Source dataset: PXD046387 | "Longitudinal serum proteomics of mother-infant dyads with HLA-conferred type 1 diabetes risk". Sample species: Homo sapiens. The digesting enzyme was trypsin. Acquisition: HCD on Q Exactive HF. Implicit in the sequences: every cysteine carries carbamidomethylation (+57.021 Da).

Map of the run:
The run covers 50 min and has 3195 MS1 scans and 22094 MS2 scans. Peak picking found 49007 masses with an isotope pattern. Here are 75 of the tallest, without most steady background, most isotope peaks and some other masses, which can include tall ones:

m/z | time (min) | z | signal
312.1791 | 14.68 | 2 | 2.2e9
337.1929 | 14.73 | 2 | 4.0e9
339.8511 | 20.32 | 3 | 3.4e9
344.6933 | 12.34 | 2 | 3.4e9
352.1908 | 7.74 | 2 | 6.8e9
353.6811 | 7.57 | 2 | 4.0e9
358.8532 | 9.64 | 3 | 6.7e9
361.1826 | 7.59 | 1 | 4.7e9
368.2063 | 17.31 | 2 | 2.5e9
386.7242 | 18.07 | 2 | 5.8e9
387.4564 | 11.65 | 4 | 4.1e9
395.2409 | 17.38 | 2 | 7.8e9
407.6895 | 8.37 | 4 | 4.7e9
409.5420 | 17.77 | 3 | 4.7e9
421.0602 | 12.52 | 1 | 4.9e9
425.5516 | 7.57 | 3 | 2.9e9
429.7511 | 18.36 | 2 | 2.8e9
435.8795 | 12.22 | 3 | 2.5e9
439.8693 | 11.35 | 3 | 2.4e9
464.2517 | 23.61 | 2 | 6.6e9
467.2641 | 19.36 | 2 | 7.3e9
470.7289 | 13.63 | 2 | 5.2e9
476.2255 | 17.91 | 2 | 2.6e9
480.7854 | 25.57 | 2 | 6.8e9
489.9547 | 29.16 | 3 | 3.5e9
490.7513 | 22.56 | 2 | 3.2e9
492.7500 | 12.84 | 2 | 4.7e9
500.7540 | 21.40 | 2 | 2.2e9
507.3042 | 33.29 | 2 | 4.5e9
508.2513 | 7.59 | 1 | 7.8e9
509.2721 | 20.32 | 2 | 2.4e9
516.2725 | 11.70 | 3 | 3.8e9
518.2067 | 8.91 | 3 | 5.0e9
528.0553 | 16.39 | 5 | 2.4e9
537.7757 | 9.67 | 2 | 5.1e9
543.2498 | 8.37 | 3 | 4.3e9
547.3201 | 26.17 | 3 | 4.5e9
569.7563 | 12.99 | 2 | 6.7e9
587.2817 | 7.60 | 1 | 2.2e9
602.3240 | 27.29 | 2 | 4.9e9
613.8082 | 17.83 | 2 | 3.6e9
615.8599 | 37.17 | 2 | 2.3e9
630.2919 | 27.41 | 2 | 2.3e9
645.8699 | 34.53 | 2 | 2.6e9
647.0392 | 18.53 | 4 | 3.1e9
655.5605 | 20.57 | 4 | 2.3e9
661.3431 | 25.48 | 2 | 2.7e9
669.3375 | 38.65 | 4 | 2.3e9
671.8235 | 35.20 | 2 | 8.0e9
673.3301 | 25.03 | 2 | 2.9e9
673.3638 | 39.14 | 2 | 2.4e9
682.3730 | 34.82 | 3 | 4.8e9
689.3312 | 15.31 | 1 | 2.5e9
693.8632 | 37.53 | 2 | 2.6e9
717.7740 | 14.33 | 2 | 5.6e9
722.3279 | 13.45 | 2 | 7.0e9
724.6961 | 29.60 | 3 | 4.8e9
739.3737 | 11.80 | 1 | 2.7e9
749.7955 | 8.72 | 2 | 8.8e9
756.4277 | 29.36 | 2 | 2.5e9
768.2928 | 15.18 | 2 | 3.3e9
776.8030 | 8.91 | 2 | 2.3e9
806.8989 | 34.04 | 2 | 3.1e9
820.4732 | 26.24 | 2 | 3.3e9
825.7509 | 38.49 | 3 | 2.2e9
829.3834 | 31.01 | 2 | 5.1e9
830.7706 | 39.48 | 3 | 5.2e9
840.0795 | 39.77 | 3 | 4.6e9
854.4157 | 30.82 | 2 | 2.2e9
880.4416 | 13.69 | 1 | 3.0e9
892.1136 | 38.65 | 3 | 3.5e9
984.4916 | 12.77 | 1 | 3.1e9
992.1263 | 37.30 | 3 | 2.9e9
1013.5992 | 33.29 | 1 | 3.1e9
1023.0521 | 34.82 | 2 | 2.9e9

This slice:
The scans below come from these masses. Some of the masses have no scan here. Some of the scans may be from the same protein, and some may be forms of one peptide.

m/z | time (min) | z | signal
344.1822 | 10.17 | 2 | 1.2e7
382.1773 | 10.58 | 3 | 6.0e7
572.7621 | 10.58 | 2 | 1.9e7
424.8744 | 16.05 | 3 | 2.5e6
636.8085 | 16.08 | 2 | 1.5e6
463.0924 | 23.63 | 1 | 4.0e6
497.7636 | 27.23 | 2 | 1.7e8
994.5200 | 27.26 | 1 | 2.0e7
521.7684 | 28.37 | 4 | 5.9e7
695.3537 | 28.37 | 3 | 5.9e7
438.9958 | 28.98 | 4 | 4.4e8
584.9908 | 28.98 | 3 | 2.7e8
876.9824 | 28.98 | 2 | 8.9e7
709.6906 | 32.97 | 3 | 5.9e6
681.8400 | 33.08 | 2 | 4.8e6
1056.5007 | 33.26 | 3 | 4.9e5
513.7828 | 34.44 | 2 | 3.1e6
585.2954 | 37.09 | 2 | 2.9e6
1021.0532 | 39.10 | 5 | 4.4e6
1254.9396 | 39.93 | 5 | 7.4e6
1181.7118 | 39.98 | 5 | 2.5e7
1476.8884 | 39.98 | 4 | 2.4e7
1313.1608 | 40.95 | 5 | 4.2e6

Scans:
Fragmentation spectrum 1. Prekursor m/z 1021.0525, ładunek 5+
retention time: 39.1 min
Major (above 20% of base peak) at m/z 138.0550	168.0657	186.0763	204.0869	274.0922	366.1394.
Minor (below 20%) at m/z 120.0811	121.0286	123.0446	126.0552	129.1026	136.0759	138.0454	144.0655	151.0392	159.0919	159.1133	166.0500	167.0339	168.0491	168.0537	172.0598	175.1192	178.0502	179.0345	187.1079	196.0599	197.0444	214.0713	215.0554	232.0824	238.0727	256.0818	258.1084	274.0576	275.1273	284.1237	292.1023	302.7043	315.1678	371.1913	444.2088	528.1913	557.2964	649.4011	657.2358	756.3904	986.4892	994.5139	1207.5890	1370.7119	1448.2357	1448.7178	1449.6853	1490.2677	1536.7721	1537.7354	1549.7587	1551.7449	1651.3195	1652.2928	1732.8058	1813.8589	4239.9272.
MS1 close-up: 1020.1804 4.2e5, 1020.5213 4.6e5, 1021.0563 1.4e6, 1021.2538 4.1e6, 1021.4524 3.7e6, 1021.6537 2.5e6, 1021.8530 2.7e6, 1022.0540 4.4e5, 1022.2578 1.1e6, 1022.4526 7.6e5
Labelled peaks: 175.1192 = y1 +R, 649.4011 = y5, 994.5139 = y8 +TED, 187.1079 = b2 +SV, 315.1678 = b3 +Q, 444.2088 = b4 +E, 557.2964 = b5 +I, 756.3904 = b7 +QA, 986.4892 = b9-H2O, 159.1133 = a2, 138.0550 = oxonium HexNAc fragment, 144.0655 = oxonium HexNAc fragment, 168.0657 = oxonium HexNAc-2H2O, 186.0763 = oxonium HexNAc-H2O, 204.0869 = oxonium HexNAc, 274.0922 = oxonium NeuAc-H2O, 292.1023 = oxonium NeuAc, 366.1394 = oxonium HexHexNAc, 528.1913 = oxonium Hex2HexNAc, 657.2358 = oxonium HexHexNAcNeuAc, 1448.2357 = Y0++, 1549.7587 = Y1++, 1651.3195 = Y2++, 258.1084 = int(QE), 371.1913 = int(QEI), 120.0811 = imm F, 136.0759 = imm Y
Match: SVQEIQATFFYFTPN[Glycan:HexNAc4Hex5NeuAc2]KTEDTIFLR selected as M+1 [fairly confident]
Source protein: Alpha-1-acid glycoprotein 1 (ORM1, P02763) (or a close relative)

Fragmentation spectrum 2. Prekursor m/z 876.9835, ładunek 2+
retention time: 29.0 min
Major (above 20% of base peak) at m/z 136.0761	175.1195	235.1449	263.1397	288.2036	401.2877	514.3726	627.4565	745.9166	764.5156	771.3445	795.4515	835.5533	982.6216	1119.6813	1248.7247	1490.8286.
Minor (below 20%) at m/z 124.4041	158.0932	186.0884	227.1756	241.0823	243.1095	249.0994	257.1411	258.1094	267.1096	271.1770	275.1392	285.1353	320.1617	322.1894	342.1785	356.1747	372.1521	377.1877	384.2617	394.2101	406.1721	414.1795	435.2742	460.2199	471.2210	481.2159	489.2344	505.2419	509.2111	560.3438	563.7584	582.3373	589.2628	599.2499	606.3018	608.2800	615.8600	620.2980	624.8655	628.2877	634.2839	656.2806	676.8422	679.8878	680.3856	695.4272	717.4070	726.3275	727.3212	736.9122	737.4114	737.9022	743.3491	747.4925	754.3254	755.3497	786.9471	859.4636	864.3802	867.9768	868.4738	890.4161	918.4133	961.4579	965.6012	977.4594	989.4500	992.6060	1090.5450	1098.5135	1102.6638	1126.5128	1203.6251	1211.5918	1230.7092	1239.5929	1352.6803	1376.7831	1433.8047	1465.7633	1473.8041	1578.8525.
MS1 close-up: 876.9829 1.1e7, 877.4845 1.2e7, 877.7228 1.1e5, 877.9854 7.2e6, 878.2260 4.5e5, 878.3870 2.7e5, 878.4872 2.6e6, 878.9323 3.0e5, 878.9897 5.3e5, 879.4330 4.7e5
Labelled peaks: 175.1195 = y1 +R, 288.2036 = y2 +L, 401.2877 = y3 +I, 514.3726 = y4 +L, 627.4565 = y5 +L, 764.5156 = y6 +H, 835.5533 = y7 +A, 982.6216 = y8 +F, 1119.6813 = y9 +H, 560.3438 = y9++, 1248.7247 = y10 +E, 624.8655 = y10++, 1376.7831 = y11 +Q, 1433.8047 = y12 +G, 717.4070 = y12++, 1490.8286 = y13 +G, 745.9166 = y13++, 795.4515 = y14++ +V, 263.1397 = b2 +YV, 320.1617 = b3 +G, 505.2419 = b5 +GQ, 634.2839 = b6 +E, 771.3445 = b7 +H, 918.4133 = b8 +F, 989.4500 = b9 +A, 1126.5128 = b10 +H, 563.7584 = b10++, 1239.5929 = b11 +L, 620.2980 = b11++, 1352.6803 = b12 +L, 676.8422 = b12++, 1465.7633 = b13 +I, 1578.8525 = b14 +L, 158.0932 = y1-NH3, 271.1770 = y2-NH3, 384.2617 = y3-NH3, 747.4925 = y6-NH3, 965.6012 = y8-NH3, 1102.6638 = y9-NH3, 1230.7092 = y10-H2O, 615.8600 = y10-H2O++, 679.8878 = y11-H2O++, 680.3856 = y11-NH3++, 1473.8041 = y13-NH3, 736.9122 = y13-H2O++, 235.1449 = a2, 743.3491 = a7, 890.4161 = a8, 961.4579 = a9, 1098.5135 = a10, 1211.5918 = a11, 867.9768 = precursor-H2O++, 868.4738 = precursor-NH3++, 186.0884 = int(GQ), 227.1756 = int(LL), 243.1095 = int(GGQ), 249.0994 = int(EH-H2O), 257.1411 = int(HF-CO), 258.1094 = int(QE), 267.1096 = int(EH), 285.1353 = int(HF), 322.1894 = int(AHL), 342.1785 = int(VGGQ), 356.1747 = int(HFA), 372.1521 = int(GGQE), 414.1795 = int(EHF), 435.2742 = int(AHLL), 136.0761 = imm Y, 737.4114 = y13-H2O++ 13C
Match: YVGGQEHFAHLLILR [confident]
Source protein: Alpha-1-acid glycoprotein 1 (ORM1, P02763)

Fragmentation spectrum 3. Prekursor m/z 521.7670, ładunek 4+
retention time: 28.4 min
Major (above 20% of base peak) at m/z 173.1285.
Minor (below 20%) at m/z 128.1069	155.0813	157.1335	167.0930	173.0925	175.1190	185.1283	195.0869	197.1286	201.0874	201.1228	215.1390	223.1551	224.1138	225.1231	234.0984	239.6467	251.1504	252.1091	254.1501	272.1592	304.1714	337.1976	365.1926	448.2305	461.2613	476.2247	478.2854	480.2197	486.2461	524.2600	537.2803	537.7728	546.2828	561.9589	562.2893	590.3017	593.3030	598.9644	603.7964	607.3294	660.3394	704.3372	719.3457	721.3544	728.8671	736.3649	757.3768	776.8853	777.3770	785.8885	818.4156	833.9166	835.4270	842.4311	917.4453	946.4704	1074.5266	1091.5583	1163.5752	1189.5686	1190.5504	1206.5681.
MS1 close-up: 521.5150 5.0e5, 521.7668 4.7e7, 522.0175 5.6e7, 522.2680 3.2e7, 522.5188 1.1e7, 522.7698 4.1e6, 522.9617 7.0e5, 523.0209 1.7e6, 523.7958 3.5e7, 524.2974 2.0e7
Labelled peaks: 175.1190 = y1 +R, 478.2854 = y3 +FR, 239.6467 = y3++, 607.3294 = y4 +E, 304.1714 = y4++, 736.3649 = y5 +E, 1091.5583 = y8 +QQV, 546.2828 = y8++, 1206.5681 = y9 +D, 603.7964 = y9++, 660.3394 = y10++ +L, 728.8671 = y11++ +H, 486.2461 = y11+++, 757.3768 = y12++ +G, 785.8885 = y13++ +G, 524.2600 = y13+++, 842.4311 = y14++ +L, 561.9589 = y14+++, 201.1228 = b2 +SL, 272.1592 = b3 +A, 461.2613 = y3-NH3, 590.3017 = y4-NH3, 719.3457 = y5-NH3, 818.4156 = y6-NH3, 946.4704 = y7-NH3, 1074.5266 = y8-NH3, 537.2803 = y8-H2O++, 537.7728 = y8-NH3++, 1189.5686 = y9-NH3, 776.8853 = y13-H2O++, 777.3770 = y13-NH3++, 833.9166 = y14-NH3++, 254.1501 = b3-H2O, 173.1285 = a2, 157.1335 = int(LA-CO), 167.0930 = int(GH-CO), 173.0925 = int(AE-CO), 185.1283 = int(LA), 195.0869 = int(GH), 201.0874 = int(AE), 223.1551 = int(HL-CO), 251.1504 = int(HL), 252.1091 = int(GGH), 365.1926 = int(LGGH), 562.2893 = y14+++ 13C
Match: SLAELGGHLDQQVEEFRR [confident]
Source protein: Apolipoprotein A-IV (APOA4, P06727)

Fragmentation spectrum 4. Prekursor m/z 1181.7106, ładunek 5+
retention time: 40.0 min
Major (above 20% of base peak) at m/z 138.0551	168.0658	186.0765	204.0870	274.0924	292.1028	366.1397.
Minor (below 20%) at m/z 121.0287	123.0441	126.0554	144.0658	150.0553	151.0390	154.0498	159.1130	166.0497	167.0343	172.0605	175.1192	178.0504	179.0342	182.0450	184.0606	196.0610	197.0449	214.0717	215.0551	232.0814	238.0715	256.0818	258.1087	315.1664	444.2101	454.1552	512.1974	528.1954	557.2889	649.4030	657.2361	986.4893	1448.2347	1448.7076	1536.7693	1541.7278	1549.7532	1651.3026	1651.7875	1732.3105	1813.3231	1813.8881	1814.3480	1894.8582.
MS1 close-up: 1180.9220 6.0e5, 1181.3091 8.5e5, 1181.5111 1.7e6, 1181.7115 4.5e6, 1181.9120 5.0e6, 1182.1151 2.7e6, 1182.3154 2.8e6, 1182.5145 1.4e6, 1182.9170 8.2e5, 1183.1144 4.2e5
Labelled peaks: 175.1192 = y1 +R, 649.4030 = y5, 315.1664 = b3 +SVQ, 444.2101 = b4 +E, 557.2889 = b5 +I, 986.4893 = b9-H2O, 159.1130 = a2, 138.0551 = oxonium HexNAc fragment, 144.0658 = oxonium HexNAc fragment, 168.0658 = oxonium HexNAc-2H2O, 186.0765 = oxonium HexNAc-H2O, 204.0870 = oxonium HexNAc, 274.0924 = oxonium NeuAc-H2O, 292.1028 = oxonium NeuAc, 366.1397 = oxonium HexHexNAc, 512.1974 = oxonium HexHexNAcFuc, 528.1954 = oxonium Hex2HexNAc, 657.2361 = oxonium HexHexNAcNeuAc, 1448.2347 = Y0++, 1651.3026 = Y2++, 258.1087 = int(QE)
Match: SVQEIQATFFYFTPN[Glycan:HexNAc5Hex6Fuc1NeuAc3]KTEDTIFLR selected as M+2 [fairly confident]
Source protein: Alpha-1-acid glycoprotein 1 (ORM1, P02763) (or a close relative)

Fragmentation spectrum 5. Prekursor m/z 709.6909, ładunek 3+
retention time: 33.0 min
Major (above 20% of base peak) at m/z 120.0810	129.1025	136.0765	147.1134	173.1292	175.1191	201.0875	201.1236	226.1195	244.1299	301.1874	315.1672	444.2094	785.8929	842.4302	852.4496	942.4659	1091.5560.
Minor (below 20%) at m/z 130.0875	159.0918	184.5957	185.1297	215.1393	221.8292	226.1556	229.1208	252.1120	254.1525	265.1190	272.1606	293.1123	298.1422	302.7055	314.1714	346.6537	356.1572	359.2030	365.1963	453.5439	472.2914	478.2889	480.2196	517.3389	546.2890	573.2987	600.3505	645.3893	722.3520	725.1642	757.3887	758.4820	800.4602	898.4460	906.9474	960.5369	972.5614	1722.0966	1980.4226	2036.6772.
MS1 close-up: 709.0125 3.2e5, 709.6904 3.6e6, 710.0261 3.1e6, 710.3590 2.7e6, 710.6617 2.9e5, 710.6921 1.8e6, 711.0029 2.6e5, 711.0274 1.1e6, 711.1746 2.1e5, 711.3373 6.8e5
Labelled peaks: 175.1191 = y1 +R, 478.2889 = y3 +FR, 1091.5560 = y8, 546.2890 = y8++, 757.3887 = y12++, 785.8929 = y13++ +G, 842.4302 = y14++ +L, 906.9474 = y15++ +E, 942.4659 = y16++ +A, 244.1299 = b2 +[Carbamyl]-SL, 315.1672 = b3 +A, 444.2094 = b4 +E, 898.4460 = y15-NH3++, 226.1195 = b2-H2O, 185.1297 = int(LA), 201.0875 = int(AE), 201.1236 = int(LD-CO), 229.1208 = int(LD), 314.1714 = int(LAE), 365.1963 = int(LGGH), 120.0810 = imm F
Match: [Carbamyl]-SLAELGGHLDQQVEEFRR [tentative]
Source protein: Apolipoprotein A-IV (APOA4, P06727), if the peptide is right

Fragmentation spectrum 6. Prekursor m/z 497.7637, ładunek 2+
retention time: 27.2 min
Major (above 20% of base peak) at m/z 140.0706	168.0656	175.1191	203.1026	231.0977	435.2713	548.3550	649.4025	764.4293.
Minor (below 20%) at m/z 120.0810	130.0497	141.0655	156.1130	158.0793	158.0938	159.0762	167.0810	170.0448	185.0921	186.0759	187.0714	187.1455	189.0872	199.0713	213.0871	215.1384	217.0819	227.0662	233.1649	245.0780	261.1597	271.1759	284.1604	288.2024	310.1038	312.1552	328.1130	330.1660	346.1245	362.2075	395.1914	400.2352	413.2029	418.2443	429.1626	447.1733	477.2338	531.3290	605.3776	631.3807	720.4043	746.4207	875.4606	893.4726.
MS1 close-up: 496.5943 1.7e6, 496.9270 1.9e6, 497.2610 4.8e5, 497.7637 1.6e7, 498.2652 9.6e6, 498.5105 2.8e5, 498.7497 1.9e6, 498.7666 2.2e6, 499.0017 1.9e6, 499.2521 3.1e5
Labelled peaks: 175.1191 = y1 +R, 288.2024 = y2 +L, 435.2713 = y3 +F, 548.3550 = y4 +I, 649.4025 = y5 +T, 764.4293 = y6 +D, 893.4726 = y7 +E, 231.0977 = b2 +TE, 346.1245 = b3 +D, 447.1733 = b4 +T, 158.0938 = y1-NH3, 271.1759 = y2-NH3, 418.2443 = y3-NH3, 531.3290 = y4-NH3, 746.4207 = y6-H2O, 875.4606 = y7-H2O, 213.0871 = b2-H2O, 328.1130 = b3-H2O, 429.1626 = b4-H2O, 203.1026 = a2, 187.1455 = int(TI-CO), 189.0872 = int(DT-CO), 199.0713 = int(DT-H2O), 215.1384 = int(TI), 217.0819 = int(DT), 227.0662 = int(ED-H2O), 233.1649 = int(IF-CO), 245.0780 = int(ED), 261.1597 = int(IF), 312.1552 = int(DTI-H2O), 330.1660 = int(DTI), 362.2075 = int(TIF), 477.2338 = int(DTIF), 120.0810 = imm F
Match: TEDTIFLR [confident]
Source protein: Alpha-1-acid glycoprotein 1 (ORM1, P02763) (or a close relative)

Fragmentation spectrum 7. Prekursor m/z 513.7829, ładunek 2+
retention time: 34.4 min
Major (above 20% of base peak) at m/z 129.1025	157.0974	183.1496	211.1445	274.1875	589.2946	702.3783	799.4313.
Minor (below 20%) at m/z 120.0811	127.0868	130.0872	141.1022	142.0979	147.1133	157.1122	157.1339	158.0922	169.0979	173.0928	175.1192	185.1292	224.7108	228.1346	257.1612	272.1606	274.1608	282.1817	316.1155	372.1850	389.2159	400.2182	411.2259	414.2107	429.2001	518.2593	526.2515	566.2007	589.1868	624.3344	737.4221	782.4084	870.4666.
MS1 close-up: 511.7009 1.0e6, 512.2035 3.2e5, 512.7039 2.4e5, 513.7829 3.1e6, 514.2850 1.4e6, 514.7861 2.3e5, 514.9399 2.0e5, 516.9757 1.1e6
Labelled peaks: 175.1192 = y1 +R, 274.1875 = y2 +V, 389.2159 = y3 +D, 518.2593 = y4 +E, 589.2946 = y5 +A, 702.3783 = y6 +L, 799.4313 = y7 +P, 400.2182 = y7++, 870.4666 = y8 +A, 157.0974 = b1 +[Carbamyl]-L, 228.1346 = b2 +A, 158.0922 = y1-NH3, 257.1612 = y2-NH3, 372.1850 = y3-NH3, 782.4084 = y7-NH3, 129.1025 = a1, 141.1022 = int(AP-CO), 157.1339 = int(LA-CO), 169.0979 = int(AP), 183.1496 = int(PL-CO), 185.1292 = int(LA), 211.1445 = int(PL), 282.1817 = int(APL), 316.1155 = int(AED), 411.2259 = int(PLAE), 429.2001 = int(LAED), 526.2515 = int(PLAED)
Match: [Carbamyl]-LAPLAEDVR [fairly confident]
Source protein: Apolipoprotein A-IV (APOA4, P06727)

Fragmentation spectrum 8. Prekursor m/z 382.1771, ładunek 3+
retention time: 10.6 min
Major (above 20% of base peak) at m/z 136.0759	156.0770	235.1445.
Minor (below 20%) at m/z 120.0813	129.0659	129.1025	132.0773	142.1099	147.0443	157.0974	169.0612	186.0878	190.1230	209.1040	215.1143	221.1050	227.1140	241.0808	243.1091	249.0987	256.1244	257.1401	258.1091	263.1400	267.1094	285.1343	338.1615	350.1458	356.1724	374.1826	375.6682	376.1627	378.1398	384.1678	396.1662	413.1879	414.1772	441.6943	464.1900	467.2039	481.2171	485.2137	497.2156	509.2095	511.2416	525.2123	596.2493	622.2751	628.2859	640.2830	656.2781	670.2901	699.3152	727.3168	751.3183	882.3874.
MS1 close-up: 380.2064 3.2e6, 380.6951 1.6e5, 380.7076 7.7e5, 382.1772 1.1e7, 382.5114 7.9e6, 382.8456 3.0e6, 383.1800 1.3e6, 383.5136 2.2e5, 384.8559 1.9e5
Relative to scan 2, this peptide measures about 608.44 Da lighter. Shared peaks include that scan's b2. Shifted by that mass, divided by the ion's charge: scan 2's y6 to 156.0770 (y1 here), y7 to 227.1140 (y2 here), y8 to 374.1826 (y3 here), y9 to 511.2416 (y4 here), y9++ to 256.1244 (y4++ here).
Labelled peaks: 156.0770 = y1 +H, 227.1140 = y2 +A, 374.1826 = y3 +F, 511.2416 = y4 +H, 256.1244 = y4++, 640.2830 = y5 +E, 413.1879 = y7++ +GQ, 882.3874 = y8 +G, 441.6943 = y8++, 263.1400 = b2 +YV, 209.1040 = y2-H2O, 356.1724 = y3-H2O, 622.2751 = y5-H2O, 751.3183 = y6-NH3, 375.6682 = y6-H2O++, 376.1627 = y6-NH3++, 235.1445 = a2, 129.1025 = int(VG-CO), 157.0974 = int(VG), 186.0878 = int(GQ), 243.1091 = int(GGQ), 249.0987 = int(EH-H2O), 257.1401 = int(HF-CO), 258.1091 = int(QE), 267.1094 = int(EH), 285.1343 = int(HF), 396.1662 = int(EHF-H2O), 414.1772 = int(EHF), 485.2137 = int(EHFA), 120.0813 = imm F, 136.0759 = imm Y
Match: YVGGQEHFAH [confident]
Source protein: Alpha-1-acid glycoprotein 1 (ORM1, P02763)

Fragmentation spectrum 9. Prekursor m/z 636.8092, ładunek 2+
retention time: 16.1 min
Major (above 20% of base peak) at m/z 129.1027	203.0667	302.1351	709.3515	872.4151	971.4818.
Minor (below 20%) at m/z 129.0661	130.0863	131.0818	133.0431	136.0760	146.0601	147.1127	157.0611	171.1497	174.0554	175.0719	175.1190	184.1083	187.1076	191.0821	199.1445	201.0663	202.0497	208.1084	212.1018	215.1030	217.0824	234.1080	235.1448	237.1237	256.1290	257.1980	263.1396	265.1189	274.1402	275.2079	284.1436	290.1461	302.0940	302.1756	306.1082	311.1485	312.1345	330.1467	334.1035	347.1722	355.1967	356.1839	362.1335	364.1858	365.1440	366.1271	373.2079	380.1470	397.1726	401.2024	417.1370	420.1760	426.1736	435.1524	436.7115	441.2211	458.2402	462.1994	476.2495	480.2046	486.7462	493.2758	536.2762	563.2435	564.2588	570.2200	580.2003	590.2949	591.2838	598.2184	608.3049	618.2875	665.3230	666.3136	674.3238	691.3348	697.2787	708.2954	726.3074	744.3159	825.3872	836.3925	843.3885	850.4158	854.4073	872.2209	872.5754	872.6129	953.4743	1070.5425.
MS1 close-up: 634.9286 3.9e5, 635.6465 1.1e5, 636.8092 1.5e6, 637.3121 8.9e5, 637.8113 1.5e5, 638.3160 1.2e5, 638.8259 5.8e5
Labelled peaks: 147.1127 = y1 +K, 275.2079 = y2 +K, 493.2758 = y3 +W[Dioxidation], 608.3049 = y4 +D, 709.3515 = y5 +T, 872.4151 = y6 +Y, 436.7115 = y6++, 971.4818 = y7 +V, 1070.5425 = y8 +V, 203.0667 = b2 +SD, 302.1351 = b3 +V, 401.2024 = b4 +V, 129.1027 = y1-H2O, 130.0863 = y1-NH3, 257.1980 = y2-H2O, 476.2495 = y3-NH3, 590.2949 = y4-H2O, 591.2838 = y4-NH3, 691.3348 = y5-H2O, 854.4073 = y6-H2O, 953.4743 = y7-H2O, 175.0719 = a2, 274.1402 = a3, 373.2079 = a4, 171.1497 = int(VV-CO), 187.1076 = int(DV-CO), 199.1445 = int(VV), 215.1030 = int(DV), 217.0824 = int(TD), 235.1448 = int(VY-CO), 237.1237 = int(YT-CO), 263.1396 = int(VY), 265.1189 = int(YT), 306.1082 = int(DW[Dioxidation]-CO), 334.1035 = int(DW[Dioxidation]), 347.1722 = int(W[Dioxidation]K), 362.1335 = int(YTD-H2O), 364.1858 = int(VYT), 380.1470 = int(YTD), 417.1370 = int(TDW[Dioxidation]-H2O), 435.1524 = int(TDW[Dioxidation]), 462.1994 = int(DW[Dioxidation]K), 563.2435 = int(TDW[Dioxidation]K), 598.2184 = int(YTDW[Dioxidation]), 136.0760 = imm Y
Match: SDVVYTDW[Dioxidation]KK [fairly confident]
Source protein: Alpha-1-acid glycoprotein 1 (ORM1, P02763)

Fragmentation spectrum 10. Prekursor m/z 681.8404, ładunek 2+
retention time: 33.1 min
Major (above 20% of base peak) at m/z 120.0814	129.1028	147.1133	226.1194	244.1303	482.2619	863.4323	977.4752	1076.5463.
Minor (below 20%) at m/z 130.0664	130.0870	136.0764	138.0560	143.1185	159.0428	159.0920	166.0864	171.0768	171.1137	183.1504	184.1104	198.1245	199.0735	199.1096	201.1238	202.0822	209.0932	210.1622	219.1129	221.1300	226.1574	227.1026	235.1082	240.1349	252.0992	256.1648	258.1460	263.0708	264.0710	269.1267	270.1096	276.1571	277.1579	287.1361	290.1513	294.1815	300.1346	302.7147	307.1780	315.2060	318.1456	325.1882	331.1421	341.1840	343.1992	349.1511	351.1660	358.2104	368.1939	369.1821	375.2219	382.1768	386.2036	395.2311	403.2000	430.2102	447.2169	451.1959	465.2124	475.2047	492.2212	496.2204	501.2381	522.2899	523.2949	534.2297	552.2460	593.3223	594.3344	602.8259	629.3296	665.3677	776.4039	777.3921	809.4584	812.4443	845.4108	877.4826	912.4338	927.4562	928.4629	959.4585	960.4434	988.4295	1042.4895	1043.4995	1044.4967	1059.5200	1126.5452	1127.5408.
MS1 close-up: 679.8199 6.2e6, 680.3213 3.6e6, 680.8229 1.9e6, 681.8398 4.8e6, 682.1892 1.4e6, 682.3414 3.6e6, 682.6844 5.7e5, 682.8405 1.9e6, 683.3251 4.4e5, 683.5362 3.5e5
Labelled peaks: 147.1133 = y1 +K, 294.1815 = y2 +F, 395.2311 = y3 +T, 482.2619 = y4 +S, 629.3296 = y5 +F, 776.4039 = y6 +F, 863.4323 = y7 +S, 977.4752 = y8 +N, 1076.5463 = y9 +V, 602.8259 = y10++ +K, 159.0428 = b1 +[Carbamyl]-D, 287.1361 = b2 +K, 386.2036 = b3 +V, 129.1028 = y1-H2O, 130.0870 = y1-NH3, 277.1579 = y2-NH3, 845.4108 = y7-H2O, 959.4585 = y8-H2O, 960.4434 = y8-NH3, 1059.5200 = y9-NH3, 269.1267 = b2-H2O, 270.1096 = b2-NH3, 368.1939 = b3-H2O, 369.1821 = b3-NH3, 358.2104 = a3, 202.0822 = int(NS), 235.1082 = int(SF), 331.1421 = int(NSF-H2O), 349.1511 = int(NSF), 382.1768 = int(SFF), 496.2204 = int(NSFF), 120.0814 = imm F
Match: [Carbamyl]-DKVNSFFSTFK [fairly confident]
Source protein: Apolipoprotein A-IV (APOA4, P06727)

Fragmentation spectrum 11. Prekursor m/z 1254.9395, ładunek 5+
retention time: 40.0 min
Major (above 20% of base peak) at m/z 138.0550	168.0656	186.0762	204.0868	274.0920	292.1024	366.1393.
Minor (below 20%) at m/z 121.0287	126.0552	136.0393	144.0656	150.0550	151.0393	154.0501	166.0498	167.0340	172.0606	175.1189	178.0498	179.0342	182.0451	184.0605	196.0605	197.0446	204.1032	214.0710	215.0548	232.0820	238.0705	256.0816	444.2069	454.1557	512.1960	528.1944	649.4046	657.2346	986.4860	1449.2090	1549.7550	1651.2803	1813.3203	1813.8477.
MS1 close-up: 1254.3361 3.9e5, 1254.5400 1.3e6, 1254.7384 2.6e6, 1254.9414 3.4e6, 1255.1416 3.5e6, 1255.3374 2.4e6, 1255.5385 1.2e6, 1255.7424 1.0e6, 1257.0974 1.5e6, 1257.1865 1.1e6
Labelled peaks: none made
Match: none found

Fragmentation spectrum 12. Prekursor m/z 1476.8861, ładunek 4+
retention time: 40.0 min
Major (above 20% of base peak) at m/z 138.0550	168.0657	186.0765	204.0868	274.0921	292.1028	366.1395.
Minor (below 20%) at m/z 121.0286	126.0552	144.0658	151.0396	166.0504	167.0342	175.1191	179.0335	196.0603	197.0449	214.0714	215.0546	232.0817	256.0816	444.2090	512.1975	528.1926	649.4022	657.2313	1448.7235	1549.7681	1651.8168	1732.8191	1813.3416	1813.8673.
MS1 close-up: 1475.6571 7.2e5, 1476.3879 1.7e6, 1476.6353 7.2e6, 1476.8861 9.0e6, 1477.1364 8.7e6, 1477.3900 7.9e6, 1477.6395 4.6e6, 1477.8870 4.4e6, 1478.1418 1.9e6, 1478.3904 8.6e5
Labelled peaks: none made
Match: unassigned

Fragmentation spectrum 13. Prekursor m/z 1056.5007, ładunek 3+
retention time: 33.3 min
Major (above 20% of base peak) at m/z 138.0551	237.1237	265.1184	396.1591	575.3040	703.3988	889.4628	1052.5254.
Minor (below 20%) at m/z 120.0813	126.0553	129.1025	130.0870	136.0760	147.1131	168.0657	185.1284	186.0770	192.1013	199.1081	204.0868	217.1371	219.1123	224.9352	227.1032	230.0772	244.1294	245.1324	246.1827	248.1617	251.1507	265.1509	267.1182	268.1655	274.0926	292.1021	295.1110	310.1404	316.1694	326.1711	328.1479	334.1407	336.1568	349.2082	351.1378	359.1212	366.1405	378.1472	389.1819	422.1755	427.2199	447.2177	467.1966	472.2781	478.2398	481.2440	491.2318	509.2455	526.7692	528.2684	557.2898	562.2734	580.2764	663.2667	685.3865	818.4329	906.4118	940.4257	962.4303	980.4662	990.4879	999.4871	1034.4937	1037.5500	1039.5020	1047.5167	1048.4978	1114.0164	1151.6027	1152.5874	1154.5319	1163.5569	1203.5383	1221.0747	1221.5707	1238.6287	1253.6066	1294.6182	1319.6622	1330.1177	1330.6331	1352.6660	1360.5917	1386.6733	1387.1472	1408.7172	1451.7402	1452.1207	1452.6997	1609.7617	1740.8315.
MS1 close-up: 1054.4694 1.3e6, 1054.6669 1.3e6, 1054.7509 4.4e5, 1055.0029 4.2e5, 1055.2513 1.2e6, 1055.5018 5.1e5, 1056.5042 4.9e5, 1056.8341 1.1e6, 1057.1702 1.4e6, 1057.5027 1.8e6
Labelled peaks: 147.1131 = y1 +K, 248.1617 = y2 +T, 349.2082 = y3 +T, 575.3040 = y5 +PE, 703.3988 = y6 +K, 818.4329 = y7 +D, 889.4628 = y8 +A, 1052.5254 = y9 +Y, 526.7692 = y9++, 1151.6027 = y10 +V, 1238.6287 = y11 +S, 1408.7172 = y13 +GL, 1740.8315 = y15 +NW[Dioxidation], 999.4871 = y17++ +EK, 1114.0164 = y19++ +ND, 1163.5569 = y20++ +V, 1221.0747 = y21++ +D, 1294.6182 = y22++ +F, 1330.1177 = y23++ +A, 1386.6733 = y24++ +L, 265.1184 = b2 +TY, 396.1591 = b3 +M, 509.2455 = b4 +L, 580.2764 = b5 +A, 129.1025 = y1-H2O, 130.0870 = y1-NH3, 557.2898 = y5-H2O, 685.3865 = y6-H2O, 1609.7617 = y14-NH3, 990.4879 = y17-H2O++, 1048.4978 = y18-NH3++, 378.1472 = b3-H2O, 491.2318 = b4-H2O, 562.2734 = b5-H2O, 237.1237 = a2, 185.1284 = int(LA), 199.1081 = int(PE-CO), 217.1371 = int(ML-CO), 219.1123 = int(AF), 227.1032 = int(PE), 230.0772 = int(ND), 244.1294 = int(DK), 245.1324 = int(ML), 267.1182 = int(YM-CO), 295.1110 = int(YM), 310.1404 = int(PET-H2O), 316.1694 = int(MLA), 328.1479 = int(PET), 334.1407 = int(AFD), 359.1212 = int(NDE), 389.1819 = int(W[Dioxidation]GL), 120.0813 = imm F, 136.0760 = imm Y, 1221.5707 = y21++ 13C
Match: TYMLAFDVNDEKNW[Dioxidation]GLSVYADKPETTK [fairly confident]
Source protein: Alpha-1-acid glycoprotein 1 (ORM1, P02763)

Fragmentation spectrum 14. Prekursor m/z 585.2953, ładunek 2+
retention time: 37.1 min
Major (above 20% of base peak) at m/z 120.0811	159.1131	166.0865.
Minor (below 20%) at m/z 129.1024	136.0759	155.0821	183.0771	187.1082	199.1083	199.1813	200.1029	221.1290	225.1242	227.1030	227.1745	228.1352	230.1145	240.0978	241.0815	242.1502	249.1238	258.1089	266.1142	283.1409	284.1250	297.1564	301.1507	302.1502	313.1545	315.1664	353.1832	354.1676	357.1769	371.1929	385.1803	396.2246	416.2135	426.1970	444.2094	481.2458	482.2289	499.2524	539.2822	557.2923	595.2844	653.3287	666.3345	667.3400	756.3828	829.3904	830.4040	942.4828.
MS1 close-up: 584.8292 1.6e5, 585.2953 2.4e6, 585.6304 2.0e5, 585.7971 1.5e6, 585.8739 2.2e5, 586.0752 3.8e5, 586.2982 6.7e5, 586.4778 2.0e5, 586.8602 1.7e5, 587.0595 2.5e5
Labelled peaks: 166.0865 = y1 +F, 313.1545 = y2 +F, 187.1082 = b2 +SV, 315.1664 = b3 +Q, 444.2094 = b4 +E, 557.2923 = b5 +I, 756.3828 = b7 +QA, 595.2844 = y5-H2O, 297.1564 = b3-H2O, 426.1970 = b4-H2O, 539.2822 = b5-H2O, 667.3400 = b6-H2O, 159.1131 = a2, 416.2135 = a4, 200.1029 = int(QA), 221.1290 = int(TF-CO), 228.1352 = int(VQ), 230.1145 = int(QE-CO), 240.0978 = int(QE-H2O), 242.1502 = int(IQ), 249.1238 = int(TF), 258.1089 = int(QE), 283.1409 = int(QAT-H2O), 301.1507 = int(QAT), 353.1832 = int(QEI-H2O), 357.1769 = int(VQE), 371.1929 = int(QEI), 499.2524 = int(QEIQ), 120.0811 = imm F
Match: SVQEIQATFF [confident]
Source protein: Alpha-1-acid glycoprotein 1 (ORM1, P02763) (or a close relative)

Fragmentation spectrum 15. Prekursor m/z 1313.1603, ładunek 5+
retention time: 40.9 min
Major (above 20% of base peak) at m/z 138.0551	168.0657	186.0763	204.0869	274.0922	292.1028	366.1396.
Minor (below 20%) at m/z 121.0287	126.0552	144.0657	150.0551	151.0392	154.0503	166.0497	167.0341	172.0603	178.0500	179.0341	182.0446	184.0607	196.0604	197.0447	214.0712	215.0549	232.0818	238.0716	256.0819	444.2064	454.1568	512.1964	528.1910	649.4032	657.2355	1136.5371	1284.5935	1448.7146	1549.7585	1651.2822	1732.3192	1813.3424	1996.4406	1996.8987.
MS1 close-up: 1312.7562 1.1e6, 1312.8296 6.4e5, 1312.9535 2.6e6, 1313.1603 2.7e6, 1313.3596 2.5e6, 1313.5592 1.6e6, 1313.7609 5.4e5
Labelled peaks: none made
Match: unknown

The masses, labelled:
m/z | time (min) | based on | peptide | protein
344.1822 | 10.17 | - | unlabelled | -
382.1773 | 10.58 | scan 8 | YVGGQEHFAH | ORM1
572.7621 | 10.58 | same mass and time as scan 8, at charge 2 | YVGGQEHFAH | ORM1
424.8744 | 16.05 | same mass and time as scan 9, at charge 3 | SDVVYTDW[Dioxidation]KK | ORM1
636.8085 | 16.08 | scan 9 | SDVVYTDW[Dioxidation]KK | ORM1
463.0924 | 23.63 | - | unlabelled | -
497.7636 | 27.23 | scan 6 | TEDTIFLR | ORM1 (or a close relative)
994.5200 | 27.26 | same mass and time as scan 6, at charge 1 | TEDTIFLR | ORM1 (or a close relative)
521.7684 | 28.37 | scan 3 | SLAELGGHLDQQVEEFRR | APOA4
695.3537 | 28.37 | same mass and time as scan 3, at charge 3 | SLAELGGHLDQQVEEFRR | APOA4
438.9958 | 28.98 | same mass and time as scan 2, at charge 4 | YVGGQEHFAHLLILR | ORM1
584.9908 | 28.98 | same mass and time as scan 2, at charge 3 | YVGGQEHFAHLLILR | ORM1
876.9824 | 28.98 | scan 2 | YVGGQEHFAHLLILR | ORM1
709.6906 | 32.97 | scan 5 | [Carbamyl]-SLAELGGHLDQQVEEFRR (only a guess) | APOA4, if the peptide is right
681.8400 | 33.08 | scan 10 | [Carbamyl]-DKVNSFFSTFK | APOA4
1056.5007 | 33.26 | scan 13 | TYMLAFDVNDEKNW[Dioxidation]GLSVYADKPETTK | ORM1
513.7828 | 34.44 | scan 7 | [Carbamyl]-LAPLAEDVR | APOA4
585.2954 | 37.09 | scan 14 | SVQEIQATFF | ORM1 (or a close relative)
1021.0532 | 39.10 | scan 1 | SVQEIQATFFYFTPN[Glycan:HexNAc4Hex5NeuAc2]KTEDTIFLR selected as M+1 | ORM1 (or a close relative)
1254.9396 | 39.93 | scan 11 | unlabelled | -
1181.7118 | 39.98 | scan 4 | SVQEIQATFFYFTPN[Glycan:HexNAc5Hex6Fuc1NeuAc3]KTEDTIFLR selected as M+2 | ORM1 (or a close relative)
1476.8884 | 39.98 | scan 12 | unlabelled | -
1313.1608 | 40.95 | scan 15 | unlabelled | -

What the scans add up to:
- Scans 1, 2, 4, 6, 8, 9, 13 and 14: 7 peptides of Alpha-1-acid glycoprotein 1 (ORM1, P02763). These scans cover residues 58-81, 109-123, 127-153 and 171-180 of its 201 residues. 3 of the peptides could also come from a close relative.
- Scans 3, 7 and 10: 3 peptides of Apolipoprotein A-IV (APOA4, P06727). These scans cover residues 267-275, 288-305 and 349-359 of its 396 residues. Scan 5 may belong here too.